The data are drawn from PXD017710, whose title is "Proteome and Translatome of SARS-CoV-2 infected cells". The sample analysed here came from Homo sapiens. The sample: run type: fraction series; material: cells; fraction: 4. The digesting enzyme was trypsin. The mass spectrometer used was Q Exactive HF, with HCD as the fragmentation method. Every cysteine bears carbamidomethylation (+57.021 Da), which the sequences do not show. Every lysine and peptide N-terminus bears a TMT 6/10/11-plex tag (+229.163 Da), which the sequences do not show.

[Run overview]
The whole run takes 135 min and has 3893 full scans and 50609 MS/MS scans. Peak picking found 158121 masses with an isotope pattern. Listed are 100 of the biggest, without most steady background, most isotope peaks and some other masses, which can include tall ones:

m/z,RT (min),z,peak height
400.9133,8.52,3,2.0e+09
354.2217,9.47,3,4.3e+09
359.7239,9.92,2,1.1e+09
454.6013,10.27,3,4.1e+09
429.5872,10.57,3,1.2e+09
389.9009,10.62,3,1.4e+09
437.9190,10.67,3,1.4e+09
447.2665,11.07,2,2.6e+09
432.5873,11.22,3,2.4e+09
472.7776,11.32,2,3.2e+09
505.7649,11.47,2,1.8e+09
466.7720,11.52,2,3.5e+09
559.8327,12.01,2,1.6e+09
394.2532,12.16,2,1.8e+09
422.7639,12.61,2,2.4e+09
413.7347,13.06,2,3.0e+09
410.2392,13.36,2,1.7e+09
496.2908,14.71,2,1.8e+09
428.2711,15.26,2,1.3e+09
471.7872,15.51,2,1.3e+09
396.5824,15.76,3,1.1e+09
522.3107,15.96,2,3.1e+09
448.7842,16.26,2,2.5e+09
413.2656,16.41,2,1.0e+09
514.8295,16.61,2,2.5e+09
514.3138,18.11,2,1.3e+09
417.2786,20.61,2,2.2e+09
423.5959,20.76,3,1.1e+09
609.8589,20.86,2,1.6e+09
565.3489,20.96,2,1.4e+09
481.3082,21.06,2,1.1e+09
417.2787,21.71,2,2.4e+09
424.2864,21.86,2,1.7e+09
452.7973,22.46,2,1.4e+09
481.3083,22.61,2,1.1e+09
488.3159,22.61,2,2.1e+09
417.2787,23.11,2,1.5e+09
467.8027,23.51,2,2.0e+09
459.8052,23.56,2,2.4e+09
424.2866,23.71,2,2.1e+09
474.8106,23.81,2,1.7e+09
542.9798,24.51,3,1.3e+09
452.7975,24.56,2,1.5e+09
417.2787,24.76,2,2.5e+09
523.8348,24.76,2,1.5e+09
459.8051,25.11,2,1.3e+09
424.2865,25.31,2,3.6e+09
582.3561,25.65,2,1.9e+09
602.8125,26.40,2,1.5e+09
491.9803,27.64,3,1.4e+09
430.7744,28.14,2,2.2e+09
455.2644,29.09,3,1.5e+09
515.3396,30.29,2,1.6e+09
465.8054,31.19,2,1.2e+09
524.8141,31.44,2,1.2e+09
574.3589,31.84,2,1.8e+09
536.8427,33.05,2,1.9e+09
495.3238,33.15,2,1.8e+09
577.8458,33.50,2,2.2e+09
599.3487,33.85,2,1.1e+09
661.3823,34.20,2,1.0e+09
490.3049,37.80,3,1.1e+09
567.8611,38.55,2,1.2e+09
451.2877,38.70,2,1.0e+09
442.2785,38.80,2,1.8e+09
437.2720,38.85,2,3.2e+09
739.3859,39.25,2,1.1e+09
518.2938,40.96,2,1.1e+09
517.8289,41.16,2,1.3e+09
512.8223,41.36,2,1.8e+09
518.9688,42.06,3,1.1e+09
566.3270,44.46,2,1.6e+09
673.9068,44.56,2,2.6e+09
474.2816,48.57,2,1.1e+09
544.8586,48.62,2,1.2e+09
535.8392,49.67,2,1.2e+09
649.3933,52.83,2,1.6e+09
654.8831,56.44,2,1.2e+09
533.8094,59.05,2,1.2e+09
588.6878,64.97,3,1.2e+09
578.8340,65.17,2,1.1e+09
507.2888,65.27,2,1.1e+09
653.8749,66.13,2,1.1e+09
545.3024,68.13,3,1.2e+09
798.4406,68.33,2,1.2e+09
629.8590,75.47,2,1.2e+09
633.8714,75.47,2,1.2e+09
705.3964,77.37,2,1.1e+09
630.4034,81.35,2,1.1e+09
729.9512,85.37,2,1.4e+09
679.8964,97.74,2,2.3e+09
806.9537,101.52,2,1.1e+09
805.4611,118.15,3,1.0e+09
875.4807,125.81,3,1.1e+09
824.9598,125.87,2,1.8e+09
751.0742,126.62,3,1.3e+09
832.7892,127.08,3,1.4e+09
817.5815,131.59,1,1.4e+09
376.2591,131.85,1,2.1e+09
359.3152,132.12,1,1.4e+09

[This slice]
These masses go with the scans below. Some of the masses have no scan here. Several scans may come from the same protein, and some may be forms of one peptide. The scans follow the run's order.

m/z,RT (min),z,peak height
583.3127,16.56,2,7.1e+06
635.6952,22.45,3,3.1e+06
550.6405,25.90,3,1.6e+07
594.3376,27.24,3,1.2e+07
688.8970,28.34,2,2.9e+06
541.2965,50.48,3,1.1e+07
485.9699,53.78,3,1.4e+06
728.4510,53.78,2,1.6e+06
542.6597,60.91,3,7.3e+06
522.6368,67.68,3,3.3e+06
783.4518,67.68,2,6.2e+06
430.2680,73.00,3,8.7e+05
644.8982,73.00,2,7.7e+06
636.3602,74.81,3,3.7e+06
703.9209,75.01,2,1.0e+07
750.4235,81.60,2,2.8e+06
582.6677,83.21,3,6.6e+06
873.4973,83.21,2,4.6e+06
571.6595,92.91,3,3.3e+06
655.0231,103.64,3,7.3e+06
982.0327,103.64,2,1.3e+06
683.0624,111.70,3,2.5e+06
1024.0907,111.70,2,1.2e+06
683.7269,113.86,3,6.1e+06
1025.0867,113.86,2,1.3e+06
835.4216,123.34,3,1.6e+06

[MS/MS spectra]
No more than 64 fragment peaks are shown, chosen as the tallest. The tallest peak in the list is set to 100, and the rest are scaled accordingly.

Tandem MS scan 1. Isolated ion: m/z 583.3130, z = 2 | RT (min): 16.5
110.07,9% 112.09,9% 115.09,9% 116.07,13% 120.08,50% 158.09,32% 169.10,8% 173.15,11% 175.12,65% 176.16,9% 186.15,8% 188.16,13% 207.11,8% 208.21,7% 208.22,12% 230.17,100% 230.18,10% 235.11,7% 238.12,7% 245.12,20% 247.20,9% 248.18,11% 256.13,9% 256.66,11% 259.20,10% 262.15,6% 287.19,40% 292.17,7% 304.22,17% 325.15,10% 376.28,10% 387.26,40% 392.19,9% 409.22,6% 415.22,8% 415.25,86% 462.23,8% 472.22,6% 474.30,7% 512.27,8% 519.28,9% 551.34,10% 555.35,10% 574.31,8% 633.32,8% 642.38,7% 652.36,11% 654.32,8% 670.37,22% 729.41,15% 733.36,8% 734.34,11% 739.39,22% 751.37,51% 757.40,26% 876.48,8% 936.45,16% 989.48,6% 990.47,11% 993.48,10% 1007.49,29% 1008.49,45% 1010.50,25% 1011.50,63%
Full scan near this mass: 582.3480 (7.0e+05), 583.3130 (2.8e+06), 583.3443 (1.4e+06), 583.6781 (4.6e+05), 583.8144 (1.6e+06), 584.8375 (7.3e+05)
What each peak is: 175.12 (y1) | 262.15 (y2) | 409.22 (y3) | 654.32 (y6) | 751.37 (y7) | 287.19 (b1) | 415.25 (b2) | 670.37 (b5) | 757.40 (b6) | 158.09 (y1-NH3) | 245.12 (y2-NH3) | 392.19 (y3-NH3) | 733.36 (y7-H2O) | 734.34 (y7-NH3) | 652.36 (b5-H2O) | 739.39 (b6-H2O) | 259.20 (a1) | 387.26 (a2) | 642.38 (a5) | 729.41 (a6) | 574.31 (p-H2O²⁺) | 169.10 (internal PA) | 207.11 (internal SF-CO) | 235.11 (internal SF) | 238.12 (internal PAS-H2O) | 256.13 (internal PAS) | 112.09 (imm R-NH3) | 120.08 (imm F) | 230.17 (intact tag)
Possible peptides:
1) GQPASSFSR, 0.99

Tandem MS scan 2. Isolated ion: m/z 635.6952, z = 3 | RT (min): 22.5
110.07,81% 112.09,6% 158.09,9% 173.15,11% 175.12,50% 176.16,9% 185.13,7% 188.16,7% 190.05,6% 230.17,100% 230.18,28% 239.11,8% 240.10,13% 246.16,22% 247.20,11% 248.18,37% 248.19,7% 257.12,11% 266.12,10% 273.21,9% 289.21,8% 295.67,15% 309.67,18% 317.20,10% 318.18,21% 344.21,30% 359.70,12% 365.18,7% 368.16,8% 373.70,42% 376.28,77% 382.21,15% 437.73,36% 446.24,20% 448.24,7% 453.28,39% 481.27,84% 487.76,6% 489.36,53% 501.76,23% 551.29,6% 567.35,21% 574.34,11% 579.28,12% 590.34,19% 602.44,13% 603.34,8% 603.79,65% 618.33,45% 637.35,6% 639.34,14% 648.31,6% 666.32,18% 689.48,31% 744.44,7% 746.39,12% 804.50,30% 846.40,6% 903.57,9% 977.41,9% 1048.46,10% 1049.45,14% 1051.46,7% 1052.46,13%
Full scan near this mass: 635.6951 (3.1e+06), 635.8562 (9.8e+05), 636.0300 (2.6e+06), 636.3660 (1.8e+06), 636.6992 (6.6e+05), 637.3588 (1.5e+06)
What each peak is: 376.28 (y1) | 489.36 (y2) | 602.44 (y3) | 689.48 (y4) | 804.50 (y5) | 903.57 (y6) | 344.21 (b1) | 481.27 (b2) | 618.33 (b3) | 309.67 (b3²⁺) | 746.39 (b4) | 373.70 (b4²⁺) | 437.73 (b5²⁺) | 501.76 (b6²⁺) | 551.29 (b7²⁺) | 365.18 (b4-NH3²⁺) | 453.28 (a2) | 590.34 (a3) | 257.12 (internal QQ) | 266.12 (internal HQ) | 110.07 (imm H) | 230.17 (intact tag)
Possible peptides:
1) NHHQQQVDSIIK, 0.99

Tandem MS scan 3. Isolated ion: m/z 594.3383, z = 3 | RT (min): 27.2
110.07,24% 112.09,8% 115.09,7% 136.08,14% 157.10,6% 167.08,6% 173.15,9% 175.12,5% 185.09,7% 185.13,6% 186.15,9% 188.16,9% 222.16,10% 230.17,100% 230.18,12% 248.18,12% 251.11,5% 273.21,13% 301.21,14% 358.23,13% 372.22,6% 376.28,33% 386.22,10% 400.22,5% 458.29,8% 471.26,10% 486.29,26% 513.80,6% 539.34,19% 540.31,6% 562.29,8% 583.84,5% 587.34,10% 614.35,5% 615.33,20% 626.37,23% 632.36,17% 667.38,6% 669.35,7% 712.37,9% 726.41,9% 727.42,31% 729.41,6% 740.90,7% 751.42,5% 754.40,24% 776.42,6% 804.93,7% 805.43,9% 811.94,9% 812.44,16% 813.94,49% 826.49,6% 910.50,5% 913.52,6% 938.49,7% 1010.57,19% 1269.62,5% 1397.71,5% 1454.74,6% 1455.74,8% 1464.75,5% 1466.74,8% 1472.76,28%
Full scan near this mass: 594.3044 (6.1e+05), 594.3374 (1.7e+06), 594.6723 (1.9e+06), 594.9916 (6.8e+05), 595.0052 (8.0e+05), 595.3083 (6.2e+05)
What each peak is: 376.28 (y1) | 539.34 (y2) | 626.37 (y3) | 727.42 (y4) | 826.49 (y5) | 913.52 (y6) | 1010.57 (y7) | 583.84 (y8²⁺) | 740.90 (y11²⁺) | 301.21 (b1) | 358.23 (b2) | 486.29 (b3) | 615.33 (b4) | 386.22 (b5²⁺) | 754.40 (b5-NH3) | 938.49 (b7-NH3) | 273.21 (a1) | 458.29 (a3) | 587.34 (a4) | 112.09 (imm R-NH3) | 136.08 (imm Y) | 230.17 (intact tag)
Possible peptides:
1) AGQERPSVTSYK, 0.99

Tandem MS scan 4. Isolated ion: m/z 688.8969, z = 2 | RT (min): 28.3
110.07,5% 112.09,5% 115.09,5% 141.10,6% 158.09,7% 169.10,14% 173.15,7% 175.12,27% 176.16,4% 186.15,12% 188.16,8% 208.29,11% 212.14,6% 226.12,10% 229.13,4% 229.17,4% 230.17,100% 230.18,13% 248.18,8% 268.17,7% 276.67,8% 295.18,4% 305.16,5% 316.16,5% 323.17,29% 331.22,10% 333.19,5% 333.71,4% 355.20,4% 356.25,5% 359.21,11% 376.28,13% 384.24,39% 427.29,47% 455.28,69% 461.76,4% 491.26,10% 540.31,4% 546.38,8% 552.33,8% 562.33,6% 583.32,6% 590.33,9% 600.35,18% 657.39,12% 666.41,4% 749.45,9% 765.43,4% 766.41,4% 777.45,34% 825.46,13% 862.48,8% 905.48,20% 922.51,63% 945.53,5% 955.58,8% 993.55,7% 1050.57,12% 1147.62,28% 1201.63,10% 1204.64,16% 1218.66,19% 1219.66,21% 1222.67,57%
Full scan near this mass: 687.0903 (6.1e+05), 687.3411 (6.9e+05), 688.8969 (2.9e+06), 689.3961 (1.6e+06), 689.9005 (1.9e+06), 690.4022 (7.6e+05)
What each peak is: 175.12 (y1) | 333.19 (y3) | 600.35 (y6) | 825.46 (y8) | 922.51 (y9) | 461.76 (y9²⁺) | 993.55 (y10) | 1050.57 (y11) | 384.24 (b2) | 455.28 (b3) | 552.33 (b4) | 777.45 (b6) | 945.53 (b8) | 158.09 (y1-NH3) | 229.13 (y2-NH3) | 316.16 (y3-NH3) | 583.32 (y6-NH3) | 905.48 (y9-NH3) | 356.25 (a2) | 427.29 (a3) | 749.45 (a6) | 141.10 (internal AP-CO) | 169.10 (internal AP) | 226.12 (internal PQ) | 268.17 (internal PAV) | 323.17 (internal PPQ) | 355.20 (internal PAVS) | 491.26 (internal PPQPA) | 590.33 (internal PPQPAV) | 112.09 (imm R-NH3) | 230.17 (intact tag)
Possible peptides:
1) PGAPPQPAVSAR, 0.99

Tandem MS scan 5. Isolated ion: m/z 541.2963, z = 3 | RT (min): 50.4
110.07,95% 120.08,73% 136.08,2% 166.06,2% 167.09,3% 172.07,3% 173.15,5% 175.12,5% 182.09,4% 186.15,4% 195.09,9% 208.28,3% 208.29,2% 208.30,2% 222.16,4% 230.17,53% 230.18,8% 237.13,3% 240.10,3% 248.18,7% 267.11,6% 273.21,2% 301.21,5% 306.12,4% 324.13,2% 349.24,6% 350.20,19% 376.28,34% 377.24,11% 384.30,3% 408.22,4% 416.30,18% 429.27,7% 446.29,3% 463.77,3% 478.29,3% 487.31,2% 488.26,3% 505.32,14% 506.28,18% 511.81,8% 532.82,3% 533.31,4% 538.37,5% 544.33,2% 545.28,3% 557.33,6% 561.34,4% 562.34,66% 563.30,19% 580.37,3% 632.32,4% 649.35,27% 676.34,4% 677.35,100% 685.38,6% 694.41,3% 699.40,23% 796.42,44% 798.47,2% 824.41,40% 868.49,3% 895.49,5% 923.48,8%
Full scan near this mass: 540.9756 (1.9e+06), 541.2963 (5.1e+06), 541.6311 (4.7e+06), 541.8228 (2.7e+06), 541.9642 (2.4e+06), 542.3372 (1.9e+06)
What each peak is: 376.28 (y1) | 505.32 (y2) | 562.34 (y3) | 699.40 (y4) | 350.20 (y4²⁺) | 798.47 (y5) | 377.24 (b1) | 506.28 (b2) | 563.30 (b3) | 677.35 (b4) | 824.41 (b5) | 923.48 (b6) | 487.31 (y2-H2O) | 544.33 (y3-H2O) | 349.24 (a1) | 478.29 (a2) | 649.35 (a4) | 796.42 (a5) | 895.49 (a6) | 167.09 (internal HG-CO) | 172.07 (internal GN) | 195.09 (internal HG) | 237.13 (internal VH) | 306.12 (internal HGE-H2O) | 324.13 (internal HGE) | 110.07 (imm H) | 120.08 (imm F) | 230.17 (intact tag)
Possible peptides:
1) FEGNFVHGEK, 0.99

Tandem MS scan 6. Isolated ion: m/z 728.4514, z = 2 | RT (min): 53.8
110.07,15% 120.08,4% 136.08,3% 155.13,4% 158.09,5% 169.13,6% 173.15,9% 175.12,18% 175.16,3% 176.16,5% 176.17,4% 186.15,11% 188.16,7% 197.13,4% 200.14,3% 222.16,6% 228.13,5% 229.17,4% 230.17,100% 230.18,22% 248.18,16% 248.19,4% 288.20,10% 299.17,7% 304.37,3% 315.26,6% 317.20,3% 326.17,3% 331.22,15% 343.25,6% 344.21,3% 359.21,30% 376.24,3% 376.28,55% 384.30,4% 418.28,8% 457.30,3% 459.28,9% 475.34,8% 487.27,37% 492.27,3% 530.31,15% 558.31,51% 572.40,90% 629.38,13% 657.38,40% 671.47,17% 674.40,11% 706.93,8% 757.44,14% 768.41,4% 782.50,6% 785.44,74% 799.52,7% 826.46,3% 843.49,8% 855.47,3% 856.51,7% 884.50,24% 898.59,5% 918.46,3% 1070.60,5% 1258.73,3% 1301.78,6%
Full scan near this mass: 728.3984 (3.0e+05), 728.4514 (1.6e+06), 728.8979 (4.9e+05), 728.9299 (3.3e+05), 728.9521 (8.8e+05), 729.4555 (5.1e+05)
What each peak is: 376.28 (y1) | 475.34 (y2) | 572.40 (y3) | 671.47 (y4) | 799.52 (y5) | 898.59 (y6) | 359.21 (b1) | 487.27 (b2) | 558.31 (b3) | 657.38 (b4) | 785.44 (b5) | 884.50 (b6) | 782.50 (y5-NH3) | 768.41 (b5-NH3) | 331.22 (a1) | 459.28 (a2) | 530.31 (a3) | 629.38 (a4) | 757.44 (a5) | 856.51 (a6) | 169.13 (internal VP-CO) | 197.13 (internal VP) | 200.14 (internal VQ-CO) | 228.13 (internal VQ) | 299.17 (internal QAV) | 230.17 (intact tag)
Possible peptides:
1) EQAVQVPVK, 0.99

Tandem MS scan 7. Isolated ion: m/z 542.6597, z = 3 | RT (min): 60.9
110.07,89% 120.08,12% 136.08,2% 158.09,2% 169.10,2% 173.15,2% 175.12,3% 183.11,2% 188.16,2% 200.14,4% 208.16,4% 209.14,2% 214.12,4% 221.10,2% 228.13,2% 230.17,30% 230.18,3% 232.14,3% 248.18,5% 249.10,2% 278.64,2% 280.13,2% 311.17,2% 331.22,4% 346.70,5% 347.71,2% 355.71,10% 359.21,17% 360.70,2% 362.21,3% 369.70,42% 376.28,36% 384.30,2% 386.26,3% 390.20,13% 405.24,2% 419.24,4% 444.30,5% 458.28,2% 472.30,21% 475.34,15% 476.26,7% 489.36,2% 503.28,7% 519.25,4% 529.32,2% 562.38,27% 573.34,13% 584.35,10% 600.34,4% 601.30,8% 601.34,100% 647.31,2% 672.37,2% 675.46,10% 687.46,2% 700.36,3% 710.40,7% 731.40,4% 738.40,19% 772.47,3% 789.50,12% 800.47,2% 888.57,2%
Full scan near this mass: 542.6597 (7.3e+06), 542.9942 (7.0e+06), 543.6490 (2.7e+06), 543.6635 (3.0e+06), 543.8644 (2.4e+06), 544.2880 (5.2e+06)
What each peak is: 376.28 (y1) | 475.34 (y2) | 562.38 (y3) | 675.46 (y4) | 789.50 (y5) | 888.57 (y6) | 359.21 (b1) | 472.30 (b2) | 601.34 (b3) | 738.40 (b4) | 369.70 (b4²⁺) | 419.24 (b5²⁺) | 476.26 (b6²⁺) | 772.47 (y5-NH3) | 360.70 (b4-H2O²⁺) | 331.22 (a1) | 444.30 (a2) | 573.34 (a3) | 710.40 (a4) | 200.14 (internal NL-CO) | 214.12 (internal VN) | 228.13 (internal NL) | 110.07 (imm H) | 230.17 (intact tag)
Possible peptides:
1) ELEHVNLSVK, 0.99

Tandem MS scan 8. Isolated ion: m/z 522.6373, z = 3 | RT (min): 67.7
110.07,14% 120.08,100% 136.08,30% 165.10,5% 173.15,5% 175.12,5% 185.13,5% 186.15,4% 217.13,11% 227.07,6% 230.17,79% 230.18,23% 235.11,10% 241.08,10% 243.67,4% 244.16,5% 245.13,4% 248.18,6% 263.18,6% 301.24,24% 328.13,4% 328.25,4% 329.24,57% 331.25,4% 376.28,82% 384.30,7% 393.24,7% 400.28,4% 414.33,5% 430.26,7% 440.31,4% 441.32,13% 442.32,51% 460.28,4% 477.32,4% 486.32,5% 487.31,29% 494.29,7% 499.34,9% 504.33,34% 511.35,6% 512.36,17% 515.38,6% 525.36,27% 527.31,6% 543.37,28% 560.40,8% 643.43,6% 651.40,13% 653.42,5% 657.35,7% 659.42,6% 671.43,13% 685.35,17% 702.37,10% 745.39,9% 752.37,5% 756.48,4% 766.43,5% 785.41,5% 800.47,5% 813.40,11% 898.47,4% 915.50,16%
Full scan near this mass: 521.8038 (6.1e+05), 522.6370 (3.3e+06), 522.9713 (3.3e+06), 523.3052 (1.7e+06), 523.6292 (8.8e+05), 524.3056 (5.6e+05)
What each peak is: 376.28 (y1) | 504.33 (y2) | 651.40 (y3) | 766.43 (y4) | 329.24 (b1) | 442.32 (b2) | 543.37 (b3) | 671.43 (b4) | 800.47 (b5) | 915.50 (b6) | 486.32 (y2-H2O) | 487.31 (y2-NH3) | 244.16 (y2-NH3²⁺) | 525.36 (b3-H2O) | 653.42 (b4-H2O) | 898.47 (b6-NH3) | 301.24 (a1) | 414.33 (a2) | 515.38 (a3) | 643.43 (a4) | 120.08 (imm F) | 230.17 (intact tag)
Possible peptides:
1) VLTQEDFQK, 0.99

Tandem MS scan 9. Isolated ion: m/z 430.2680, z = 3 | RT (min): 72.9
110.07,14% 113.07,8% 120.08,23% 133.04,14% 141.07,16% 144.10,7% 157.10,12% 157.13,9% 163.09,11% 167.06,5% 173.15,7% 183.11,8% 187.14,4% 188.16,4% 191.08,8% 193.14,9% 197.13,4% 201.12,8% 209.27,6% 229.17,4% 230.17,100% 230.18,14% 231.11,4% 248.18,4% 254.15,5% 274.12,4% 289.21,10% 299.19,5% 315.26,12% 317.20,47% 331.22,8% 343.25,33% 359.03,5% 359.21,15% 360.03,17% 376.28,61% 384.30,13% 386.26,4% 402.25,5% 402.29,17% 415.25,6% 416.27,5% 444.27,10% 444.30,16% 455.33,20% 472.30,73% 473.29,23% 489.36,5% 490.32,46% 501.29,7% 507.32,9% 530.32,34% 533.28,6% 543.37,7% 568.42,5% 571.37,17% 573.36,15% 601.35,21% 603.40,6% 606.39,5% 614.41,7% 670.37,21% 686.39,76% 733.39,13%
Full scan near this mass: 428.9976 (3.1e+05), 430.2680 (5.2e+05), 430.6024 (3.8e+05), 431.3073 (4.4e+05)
What each peak is: 376.28 (y1) | 490.32 (y2) | 603.40 (y3) | 343.25 (b1) | 472.30 (b2) | 571.37 (b3) | 686.39 (b4) | 473.29 (y2-NH3) | 315.26 (a1) | 444.30 (a2) | 543.37 (a3) | 230.17 (intact tag)
Possible peptides:
1) LEVDLNK, 0.98

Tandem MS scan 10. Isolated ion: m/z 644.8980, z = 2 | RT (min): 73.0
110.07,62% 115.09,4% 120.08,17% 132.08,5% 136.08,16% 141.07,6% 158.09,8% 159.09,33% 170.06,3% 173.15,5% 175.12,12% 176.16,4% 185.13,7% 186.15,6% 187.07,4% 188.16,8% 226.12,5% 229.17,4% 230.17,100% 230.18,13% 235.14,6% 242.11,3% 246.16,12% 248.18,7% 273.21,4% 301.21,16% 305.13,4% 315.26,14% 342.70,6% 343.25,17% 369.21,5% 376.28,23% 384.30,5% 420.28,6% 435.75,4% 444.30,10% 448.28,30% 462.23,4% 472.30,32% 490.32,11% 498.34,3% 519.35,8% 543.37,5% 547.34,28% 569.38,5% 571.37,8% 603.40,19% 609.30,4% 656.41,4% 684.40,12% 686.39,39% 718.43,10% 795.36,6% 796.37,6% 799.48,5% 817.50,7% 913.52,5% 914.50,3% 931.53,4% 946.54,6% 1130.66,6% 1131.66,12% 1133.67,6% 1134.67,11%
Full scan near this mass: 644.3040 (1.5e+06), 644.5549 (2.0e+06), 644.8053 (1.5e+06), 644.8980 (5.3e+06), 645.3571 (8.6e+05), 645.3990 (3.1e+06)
The same neutral mass as scan 9, in a different charge state and at about the same time. Recurring here: that scan's b1, b2, b3, b4, y1, y2 and y3.
What each peak is: 376.28 (y1) | 490.32 (y2) | 603.40 (y3) | 718.43 (y4) | 817.50 (y5) | 946.54 (y6) | 343.25 (b1) | 472.30 (b2) | 571.37 (b3) | 686.39 (b4) | 799.48 (b5) | 913.52 (b6) | 315.26 (a1) | 444.30 (a2) | 543.37 (a3) | 230.17 (intact tag)
Possible peptides:
1) LEVDLNK, 0.99

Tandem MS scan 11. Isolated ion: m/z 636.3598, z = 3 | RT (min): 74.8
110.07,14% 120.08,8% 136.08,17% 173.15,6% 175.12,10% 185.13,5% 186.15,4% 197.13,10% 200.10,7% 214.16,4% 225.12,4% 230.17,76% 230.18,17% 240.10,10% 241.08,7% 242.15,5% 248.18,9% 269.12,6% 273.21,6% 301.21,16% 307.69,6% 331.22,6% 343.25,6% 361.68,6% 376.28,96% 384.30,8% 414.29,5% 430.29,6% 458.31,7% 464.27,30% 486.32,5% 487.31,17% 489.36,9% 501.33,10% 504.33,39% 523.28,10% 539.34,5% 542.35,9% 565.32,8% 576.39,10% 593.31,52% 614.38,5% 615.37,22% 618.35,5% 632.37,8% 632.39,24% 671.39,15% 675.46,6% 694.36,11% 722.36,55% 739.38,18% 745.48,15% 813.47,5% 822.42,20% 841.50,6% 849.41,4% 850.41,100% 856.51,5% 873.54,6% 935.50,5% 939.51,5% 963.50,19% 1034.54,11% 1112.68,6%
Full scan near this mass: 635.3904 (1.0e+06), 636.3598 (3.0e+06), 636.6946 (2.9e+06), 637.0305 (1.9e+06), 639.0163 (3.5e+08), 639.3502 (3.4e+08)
What each peak is: 376.28 (y1) | 504.33 (y2) | 632.39 (y3) | 745.48 (y4) | 873.54 (y5) | 301.21 (b1) | 464.27 (b2) | 593.31 (b3) | 722.36 (b4) | 850.41 (b5) | 963.50 (b6) | 1034.54 (b7) | 486.32 (y2-H2O) | 487.31 (y2-NH3) | 614.38 (y3-H2O) | 615.37 (y3-NH3) | 856.51 (y5-NH3) | 273.21 (a1) | 565.32 (a3) | 694.36 (a4) | 822.42 (a5) | 935.50 (a6) | 185.13 (internal LA) | 200.10 (internal AQ) | 214.16 (internal QL-CO) | 242.15 (internal QL) | 136.08 (imm Y) | 230.17 (intact tag)
Possible peptides:
1) AYEEQLAQLQQK, 0.99

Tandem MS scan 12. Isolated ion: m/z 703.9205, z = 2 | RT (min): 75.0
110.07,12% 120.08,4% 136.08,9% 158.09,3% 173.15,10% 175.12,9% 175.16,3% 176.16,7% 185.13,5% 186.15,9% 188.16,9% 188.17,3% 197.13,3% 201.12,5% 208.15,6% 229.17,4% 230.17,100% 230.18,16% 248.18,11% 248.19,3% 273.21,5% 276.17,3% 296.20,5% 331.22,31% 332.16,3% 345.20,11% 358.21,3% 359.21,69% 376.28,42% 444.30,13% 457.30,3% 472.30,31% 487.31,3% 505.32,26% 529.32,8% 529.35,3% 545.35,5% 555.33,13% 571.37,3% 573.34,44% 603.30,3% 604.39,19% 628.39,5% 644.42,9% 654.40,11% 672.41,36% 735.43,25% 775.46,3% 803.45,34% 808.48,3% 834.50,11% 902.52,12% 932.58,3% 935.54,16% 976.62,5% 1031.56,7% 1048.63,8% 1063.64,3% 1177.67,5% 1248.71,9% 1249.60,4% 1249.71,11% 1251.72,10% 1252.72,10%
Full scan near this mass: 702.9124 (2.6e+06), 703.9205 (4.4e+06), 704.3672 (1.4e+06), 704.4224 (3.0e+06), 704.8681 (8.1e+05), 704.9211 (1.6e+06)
What each peak is: 376.28 (y1) | 505.32 (y2) | 604.39 (y3) | 735.43 (y4) | 834.50 (y5) | 935.54 (y6) | 1048.63 (y7) | 359.21 (b1) | 472.30 (b2) | 573.34 (b3) | 672.41 (b4) | 803.45 (b5) | 902.52 (b6) | 1031.56 (b7) | 487.31 (y2-H2O) | 555.33 (b3-H2O) | 654.40 (b4-H2O) | 331.22 (a1) | 444.30 (a2) | 545.35 (a3) | 644.42 (a4) | 775.46 (a5) | 201.12 (internal TV) | 332.16 (internal TVM) | 230.17 (intact tag)
Possible peptides:
1) EITVMVEK, 0.99

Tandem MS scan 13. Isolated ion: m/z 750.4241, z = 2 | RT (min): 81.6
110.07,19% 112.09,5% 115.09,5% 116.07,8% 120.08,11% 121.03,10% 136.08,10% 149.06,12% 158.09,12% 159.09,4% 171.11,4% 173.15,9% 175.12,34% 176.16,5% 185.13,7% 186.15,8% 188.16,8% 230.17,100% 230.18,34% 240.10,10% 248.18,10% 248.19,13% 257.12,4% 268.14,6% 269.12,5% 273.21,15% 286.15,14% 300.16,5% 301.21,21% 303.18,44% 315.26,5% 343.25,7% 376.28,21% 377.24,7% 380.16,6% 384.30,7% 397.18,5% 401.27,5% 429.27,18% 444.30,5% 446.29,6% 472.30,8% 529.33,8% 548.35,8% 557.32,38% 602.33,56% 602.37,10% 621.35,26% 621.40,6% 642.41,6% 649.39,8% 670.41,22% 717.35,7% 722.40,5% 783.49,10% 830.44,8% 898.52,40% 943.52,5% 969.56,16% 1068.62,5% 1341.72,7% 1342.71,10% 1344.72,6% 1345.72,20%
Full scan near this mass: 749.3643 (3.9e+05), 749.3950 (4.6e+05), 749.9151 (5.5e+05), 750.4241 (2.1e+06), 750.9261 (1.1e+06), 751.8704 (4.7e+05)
What each peak is: 175.12 (y1) | 303.18 (y2) | 602.33 (y5) | 717.35 (y6) | 830.44 (y7) | 943.52 (y8) | 301.21 (b1) | 429.27 (b2) | 557.32 (b3) | 670.41 (b4) | 783.49 (b5) | 898.52 (b6) | 969.56 (b7) | 1068.62 (b8) | 158.09 (y1-NH3) | 286.15 (y2-NH3) | 273.21 (a1) | 401.27 (a2) | 529.33 (a3) | 642.41 (a4) | 171.11 (internal AV) | 257.12 (internal QQ) | 300.16 (internal LDA) | 112.09 (imm R-NH3) | 230.17 (intact tag)
Possible peptides:
1) AQQLLDAVEQR, 0.99

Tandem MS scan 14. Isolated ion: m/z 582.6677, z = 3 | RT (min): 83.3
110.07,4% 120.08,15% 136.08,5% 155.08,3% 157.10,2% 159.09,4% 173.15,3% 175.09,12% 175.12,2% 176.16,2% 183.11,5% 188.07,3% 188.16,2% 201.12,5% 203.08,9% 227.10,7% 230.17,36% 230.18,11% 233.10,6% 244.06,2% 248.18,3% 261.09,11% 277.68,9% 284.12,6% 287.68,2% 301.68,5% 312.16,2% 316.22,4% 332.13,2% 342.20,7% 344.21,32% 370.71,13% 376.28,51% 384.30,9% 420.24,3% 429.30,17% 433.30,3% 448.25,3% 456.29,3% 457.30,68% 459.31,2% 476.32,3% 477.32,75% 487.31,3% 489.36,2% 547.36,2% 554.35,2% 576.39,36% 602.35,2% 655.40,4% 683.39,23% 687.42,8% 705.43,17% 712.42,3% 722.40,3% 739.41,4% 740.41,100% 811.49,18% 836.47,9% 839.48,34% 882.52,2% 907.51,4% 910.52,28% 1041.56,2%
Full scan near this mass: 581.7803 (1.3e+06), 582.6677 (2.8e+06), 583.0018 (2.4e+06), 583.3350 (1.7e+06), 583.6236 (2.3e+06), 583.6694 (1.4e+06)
What each peak is: 376.28 (y1) | 477.32 (y2) | 576.39 (y3) | 705.43 (y4) | 836.47 (y5) | 907.51 (y6) | 344.21 (b1) | 457.30 (b2) | 554.35 (b3) | 683.39 (b4) | 740.41 (b5) | 839.48 (b6) | 910.52 (b7) | 1041.56 (b8) | 459.31 (y2-H2O) | 687.42 (y4-H2O) | 722.40 (b5-H2O) | 316.22 (a1) | 429.30 (a2) | 655.40 (a4) | 712.42 (a5) | 811.49 (a6) | 882.52 (a7) | 157.10 (internal GV) | 175.09 (internal AM-CO) | 183.11 (internal VT-H2O) | 201.12 (internal VT) | 203.08 (internal AM) | 227.10 (internal PE) | 233.10 (internal ME-CO) | 261.09 (internal ME) | 284.12 (internal PEG) | 332.13 (internal AME) | 230.17 (intact tag)
Possible peptides:
1) NLPEGVAMEVTK, 0.99

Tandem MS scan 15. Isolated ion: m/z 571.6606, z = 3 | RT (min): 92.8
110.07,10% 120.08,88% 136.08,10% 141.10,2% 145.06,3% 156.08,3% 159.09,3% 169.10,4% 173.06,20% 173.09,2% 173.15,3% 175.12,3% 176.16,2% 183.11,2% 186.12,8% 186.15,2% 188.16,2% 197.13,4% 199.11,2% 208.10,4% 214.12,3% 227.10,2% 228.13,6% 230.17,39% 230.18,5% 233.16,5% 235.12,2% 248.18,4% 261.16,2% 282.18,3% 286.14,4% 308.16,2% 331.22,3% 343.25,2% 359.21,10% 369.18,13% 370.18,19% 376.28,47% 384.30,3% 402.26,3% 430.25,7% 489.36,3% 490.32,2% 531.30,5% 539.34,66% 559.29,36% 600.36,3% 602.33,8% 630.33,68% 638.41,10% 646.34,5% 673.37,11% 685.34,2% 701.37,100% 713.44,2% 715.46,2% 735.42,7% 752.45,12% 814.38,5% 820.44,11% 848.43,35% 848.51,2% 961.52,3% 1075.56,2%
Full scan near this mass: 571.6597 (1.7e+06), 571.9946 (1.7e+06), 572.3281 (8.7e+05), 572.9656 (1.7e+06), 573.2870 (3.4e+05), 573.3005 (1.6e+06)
What each peak is: 376.28 (y1) | 539.34 (y2) | 638.41 (y3) | 752.45 (y4) | 359.21 (b1) | 430.25 (b2) | 559.29 (b3) | 630.33 (b4) | 701.37 (b5) | 848.43 (b6) | 961.52 (b7) | 1075.56 (b8) | 735.42 (y4-NH3) | 848.51 (y5-NH3) | 331.22 (a1) | 402.26 (a2) | 531.30 (a3) | 602.33 (a4) | 673.37 (a5) | 820.44 (a6) | 186.12 (internal NV-CO) | 214.12 (internal NV) | 228.13 (internal LN) | 233.16 (internal FL-CO) | 261.16 (internal FL) | 120.08 (imm F) | 136.08 (imm Y) | 230.17 (intact tag)
Possible peptides:
1) EAEAAFLNVYK, 0.99

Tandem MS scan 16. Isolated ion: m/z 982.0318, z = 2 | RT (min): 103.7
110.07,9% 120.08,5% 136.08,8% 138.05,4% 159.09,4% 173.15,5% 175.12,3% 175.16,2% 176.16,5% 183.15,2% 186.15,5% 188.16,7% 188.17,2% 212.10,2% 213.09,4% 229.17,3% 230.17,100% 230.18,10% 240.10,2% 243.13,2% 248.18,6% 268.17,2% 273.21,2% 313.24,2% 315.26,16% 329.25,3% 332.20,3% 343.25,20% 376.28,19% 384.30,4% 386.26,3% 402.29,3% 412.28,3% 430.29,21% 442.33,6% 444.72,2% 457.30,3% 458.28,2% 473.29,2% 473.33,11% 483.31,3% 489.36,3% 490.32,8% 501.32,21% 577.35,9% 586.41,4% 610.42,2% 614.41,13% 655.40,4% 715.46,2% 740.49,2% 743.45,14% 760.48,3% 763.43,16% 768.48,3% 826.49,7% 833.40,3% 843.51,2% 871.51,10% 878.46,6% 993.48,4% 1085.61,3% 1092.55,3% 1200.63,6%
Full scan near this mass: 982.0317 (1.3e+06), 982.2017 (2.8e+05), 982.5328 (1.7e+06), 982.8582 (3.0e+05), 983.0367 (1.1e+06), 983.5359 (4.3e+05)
What each peak is: 376.28 (y1) | 490.32 (y2) | 577.35 (y3) | 763.43 (y4) | 878.46 (y5) | 993.48 (y6) | 1092.55 (y7) | 343.25 (b1) | 430.29 (b2) | 501.32 (b3) | 614.41 (b4) | 743.45 (b5) | 871.51 (b6) | 1085.61 (b8) | 1200.63 (b9) | 473.29 (y2-NH3) | 412.28 (b2-H2O) | 483.31 (b3-H2O) | 315.26 (a1) | 402.29 (a2) | 473.33 (a3) | 586.41 (a4) | 715.46 (a5) | 843.51 (a6) | 243.13 (internal LE) | 159.09 (imm W) | 230.17 (intact tag)
Possible peptides:
1) ISALEQVDDWSNK, 0.99

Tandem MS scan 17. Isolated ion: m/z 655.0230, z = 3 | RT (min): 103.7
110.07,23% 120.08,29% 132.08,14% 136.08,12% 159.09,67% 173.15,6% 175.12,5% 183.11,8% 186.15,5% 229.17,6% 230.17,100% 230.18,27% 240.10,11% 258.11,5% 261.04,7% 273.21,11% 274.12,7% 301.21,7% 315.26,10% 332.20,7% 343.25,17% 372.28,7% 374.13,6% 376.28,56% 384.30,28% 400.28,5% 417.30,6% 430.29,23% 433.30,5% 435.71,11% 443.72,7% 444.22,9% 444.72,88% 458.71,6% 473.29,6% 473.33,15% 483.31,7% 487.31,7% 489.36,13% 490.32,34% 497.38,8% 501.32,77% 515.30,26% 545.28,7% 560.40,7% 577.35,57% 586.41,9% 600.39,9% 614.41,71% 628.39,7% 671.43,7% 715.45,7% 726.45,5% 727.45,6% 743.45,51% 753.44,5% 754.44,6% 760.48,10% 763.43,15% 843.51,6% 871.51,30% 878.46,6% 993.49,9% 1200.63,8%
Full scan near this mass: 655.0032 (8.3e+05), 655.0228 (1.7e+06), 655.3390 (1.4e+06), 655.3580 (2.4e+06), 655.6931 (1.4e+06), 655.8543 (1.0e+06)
Same neutral mass as scan 16, in a different charge state and at about the same time. Shared peaks include that scan's b6, b9, y1, y2, y3, y4, y5 and y6.
What each peak is: 376.28 (y1) | 490.32 (y2) | 577.35 (y3) | 763.43 (y4) | 878.46 (y5) | 993.49 (y6) | 343.25 (b1) | 430.29 (b2) | 501.32 (b3) | 614.41 (b4) | 743.45 (b5) | 871.51 (b6) | 1200.63 (b9) | 473.29 (y2-NH3) | 483.31 (b3-H2O) | 315.26 (a1) | 473.33 (a3) | 586.41 (a4) | 715.45 (a5) | 843.51 (a6) | 240.10 (internal EQ-H2O) | 258.11 (internal EQ) | 274.12 (internal WS) | 159.09 (imm W) | 230.17 (intact tag)
Possible peptides:
1) ISALEQVDDWSNK, 0.99

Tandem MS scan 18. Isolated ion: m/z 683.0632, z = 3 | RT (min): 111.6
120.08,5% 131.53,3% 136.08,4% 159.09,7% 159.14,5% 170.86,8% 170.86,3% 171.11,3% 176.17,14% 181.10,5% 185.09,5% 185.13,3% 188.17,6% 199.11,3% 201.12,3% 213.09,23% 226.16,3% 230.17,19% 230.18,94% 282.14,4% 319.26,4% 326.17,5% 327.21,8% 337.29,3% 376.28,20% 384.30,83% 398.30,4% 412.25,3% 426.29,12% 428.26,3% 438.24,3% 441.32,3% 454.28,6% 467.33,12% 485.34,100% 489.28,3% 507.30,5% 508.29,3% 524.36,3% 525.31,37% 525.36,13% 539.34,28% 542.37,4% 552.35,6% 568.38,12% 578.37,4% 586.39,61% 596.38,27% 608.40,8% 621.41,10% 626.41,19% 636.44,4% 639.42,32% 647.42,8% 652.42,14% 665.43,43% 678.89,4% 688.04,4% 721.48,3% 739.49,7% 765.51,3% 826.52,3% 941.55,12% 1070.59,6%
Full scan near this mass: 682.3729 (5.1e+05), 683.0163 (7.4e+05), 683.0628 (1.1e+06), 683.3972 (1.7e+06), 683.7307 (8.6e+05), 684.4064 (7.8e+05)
What each peak is: 376.28 (y1) | 539.34 (y2) | 652.42 (y3) | 765.51 (y4) | 426.29 (b2) | 525.36 (b3) | 626.41 (b4) | 739.49 (b5) | 826.52 (b6) | 941.55 (b7) | 1070.59 (b8) | 608.40 (b4-H2O) | 721.48 (b5-H2O) | 398.30 (a2) | 136.08 (imm Y) | 230.17 (intact tag)
Possible peptides:
1) PVVTISDEPDILYK, 0.99

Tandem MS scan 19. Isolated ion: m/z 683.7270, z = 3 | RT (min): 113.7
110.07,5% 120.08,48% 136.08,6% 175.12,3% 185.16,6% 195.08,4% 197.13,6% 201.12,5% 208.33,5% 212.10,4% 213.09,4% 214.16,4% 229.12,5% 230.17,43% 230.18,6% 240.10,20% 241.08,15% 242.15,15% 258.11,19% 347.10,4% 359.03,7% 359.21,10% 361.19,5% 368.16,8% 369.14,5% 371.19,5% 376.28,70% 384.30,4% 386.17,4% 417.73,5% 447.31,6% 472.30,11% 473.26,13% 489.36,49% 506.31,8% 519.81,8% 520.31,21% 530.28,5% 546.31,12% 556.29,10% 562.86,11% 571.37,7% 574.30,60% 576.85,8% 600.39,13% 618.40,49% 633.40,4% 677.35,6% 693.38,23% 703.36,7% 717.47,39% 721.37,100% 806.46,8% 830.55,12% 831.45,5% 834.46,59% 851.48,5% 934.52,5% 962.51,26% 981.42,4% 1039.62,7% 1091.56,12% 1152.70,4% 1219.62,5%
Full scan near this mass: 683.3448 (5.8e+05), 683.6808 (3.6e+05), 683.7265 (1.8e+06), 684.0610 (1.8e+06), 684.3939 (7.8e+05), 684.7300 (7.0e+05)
What each peak is: 376.28 (y1) | 489.36 (y2) | 618.40 (y3) | 717.47 (y4) | 830.55 (y5) | 359.21 (b1) | 473.26 (b2) | 574.30 (b3) | 721.37 (b4) | 834.46 (b5) | 962.51 (b6) | 1091.56 (b7) | 1219.62 (b8) | 600.39 (y3-H2O) | 556.29 (b3-H2O) | 703.36 (b4-H2O) | 546.31 (a3) | 693.38 (a4) | 806.46 (a5) | 934.52 (a6) | 201.12 (internal VE-CO) | 214.16 (internal LQ-CO) | 229.12 (internal VE) | 240.10 (internal QE-H2O) | 242.15 (internal LQ) | 258.11 (internal QE) | 368.16 (internal QEQ-H2O) | 371.19 (internal LQE) | 386.17 (internal QEQ) | 120.08 (imm F) | 230.17 (intact tag)
Possible peptides:
1) ENTFLQEQLVELK, 0.99

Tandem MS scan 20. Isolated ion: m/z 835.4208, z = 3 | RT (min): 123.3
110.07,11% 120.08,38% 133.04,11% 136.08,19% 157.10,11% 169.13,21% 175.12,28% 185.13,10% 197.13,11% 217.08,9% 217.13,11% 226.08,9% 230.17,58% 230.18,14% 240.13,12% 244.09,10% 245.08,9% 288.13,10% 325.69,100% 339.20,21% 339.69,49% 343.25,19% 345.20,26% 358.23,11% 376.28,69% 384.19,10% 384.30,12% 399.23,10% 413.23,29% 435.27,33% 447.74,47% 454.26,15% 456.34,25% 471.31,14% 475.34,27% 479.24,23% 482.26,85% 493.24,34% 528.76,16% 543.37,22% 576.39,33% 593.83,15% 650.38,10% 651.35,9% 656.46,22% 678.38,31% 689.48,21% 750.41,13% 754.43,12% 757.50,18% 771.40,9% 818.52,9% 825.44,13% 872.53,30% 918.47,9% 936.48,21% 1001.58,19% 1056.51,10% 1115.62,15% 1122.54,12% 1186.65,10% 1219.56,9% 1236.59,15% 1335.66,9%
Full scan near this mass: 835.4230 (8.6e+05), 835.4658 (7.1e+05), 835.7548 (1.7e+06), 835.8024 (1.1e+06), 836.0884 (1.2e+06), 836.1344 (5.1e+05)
What each peak is: 175.12 (y1) | 435.27 (y3) | 651.35 (y5) | 750.41 (y6) | 936.48 (y8) | 1122.54 (y10) | 1236.59 (y11) | 1335.66 (y12) | 345.20 (b1) | 482.26 (b2) | 678.38 (b4) | 339.69 (b4²⁺) | 825.44 (b5) | 413.23 (b5²⁺) | 493.24 (b6²⁺) | 1056.51 (b7) | 528.76 (b7²⁺) | 918.47 (y8-H2O) | 1219.56 (y11-NH3) | 454.26 (a2) | 650.38 (a4) | 226.08 (internal GEG-H2O) | 244.09 (internal GEG) | 110.07 (imm H) | 120.08 (imm F) | 133.04 (imm C(cam)) | 230.17 (intact tag)
Possible peptides:
1) DHPVFCALVNGEGEVTDFLR, 0.99
Further peaks fit a co-eluting peptide: LISLTDENALSGNEELTVK (3+), giving 376.28 (y1) | 456.34 (b2) | 475.34 (y2) | 543.37 (b3) | 576.39 (y3) | 656.46 (b4) | 689.48 (y4) | 757.50 (b5) | 818.52 (y5) | 872.53 (b6) | 1001.58 (b7) | 1115.62 (b8) | 1186.65 (b9)

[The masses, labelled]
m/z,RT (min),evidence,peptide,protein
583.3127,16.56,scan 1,GQPASSFSR,SUPT6H
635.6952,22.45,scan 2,NHHQQQVDSIIK,GOLGA4
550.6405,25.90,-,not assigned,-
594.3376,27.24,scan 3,AGQERPSVTSYK,ANAPC7
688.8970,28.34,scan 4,PGAPPQPAVSAR,C1orf122
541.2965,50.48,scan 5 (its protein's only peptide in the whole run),FEGNFVHGEK,SETD7 (rests on one peptide)
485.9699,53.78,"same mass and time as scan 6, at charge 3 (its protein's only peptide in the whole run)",EQAVQVPVK,PRRC2B (rests on one peptide)
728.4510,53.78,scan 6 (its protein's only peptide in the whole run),EQAVQVPVK,PRRC2B (rests on one peptide)
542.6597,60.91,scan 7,ELEHVNLSVK,GOLGA4
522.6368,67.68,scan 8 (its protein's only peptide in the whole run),VLTQEDFQK,SDAD1 (rests on one peptide)
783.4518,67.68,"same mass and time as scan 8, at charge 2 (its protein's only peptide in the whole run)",VLTQEDFQK,SDAD1 (rests on one peptide)
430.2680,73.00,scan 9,LEVDLNK,GOLGA4
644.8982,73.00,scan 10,LEVDLNK,GOLGA4
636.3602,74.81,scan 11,AYEEQLAQLQQK,GOLGA4
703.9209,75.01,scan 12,EITVMVEK,GOLGA4
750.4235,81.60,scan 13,AQQLLDAVEQR,C1orf122
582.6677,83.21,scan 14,NLPEGVAMEVTK,MRPS10
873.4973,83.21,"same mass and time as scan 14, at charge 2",NLPEGVAMEVTK,MRPS10
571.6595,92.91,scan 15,EAEAAFLNVYK,CUX1
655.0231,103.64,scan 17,ISALEQVDDWSNK,GOLGA4
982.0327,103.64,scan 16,ISALEQVDDWSNK,GOLGA4
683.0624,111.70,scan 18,PVVTISDEPDILYK,MRPS10
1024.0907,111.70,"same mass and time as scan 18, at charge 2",PVVTISDEPDILYK,MRPS10
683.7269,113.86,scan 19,ENTFLQEQLVELK,GOLGA4
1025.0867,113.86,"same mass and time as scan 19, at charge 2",ENTFLQEQLVELK,GOLGA4
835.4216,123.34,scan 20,DHPVFCALVNGEGEVTDFLR,SUPT6H

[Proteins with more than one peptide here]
- Scans 1 and 20: 2 peptides of Transcription elongation factor SPT6 (SUPT6H, Q7KZ85). These scans cover residues 342-350 and 791-810 of its 1726 residues.
- Scans 2, 7, 9, 10, 11, 12, 16, 17 and 19: 7 peptides of Golgin subfamily A member 4 (GOLGA4, Q13439). These scans cover residues 604-611, 730-741, 816-827, 1139-1145, 1149-1161, 1429-1441 and 1607-1616 of its 2230 residues.
- Scans 4 and 13: 2 peptides of Uncharacterized protein C1orf122 (C1orf122, Q6ZSJ8). These scans cover residues 40-50 and 85-96 of its 110 residues.
- Scans 14 and 18: 2 peptides of Small ribosomal subunit protein uS10m (MRPS10, P82664). These scans cover residues 61-74 and 163-174 of its 201 residues.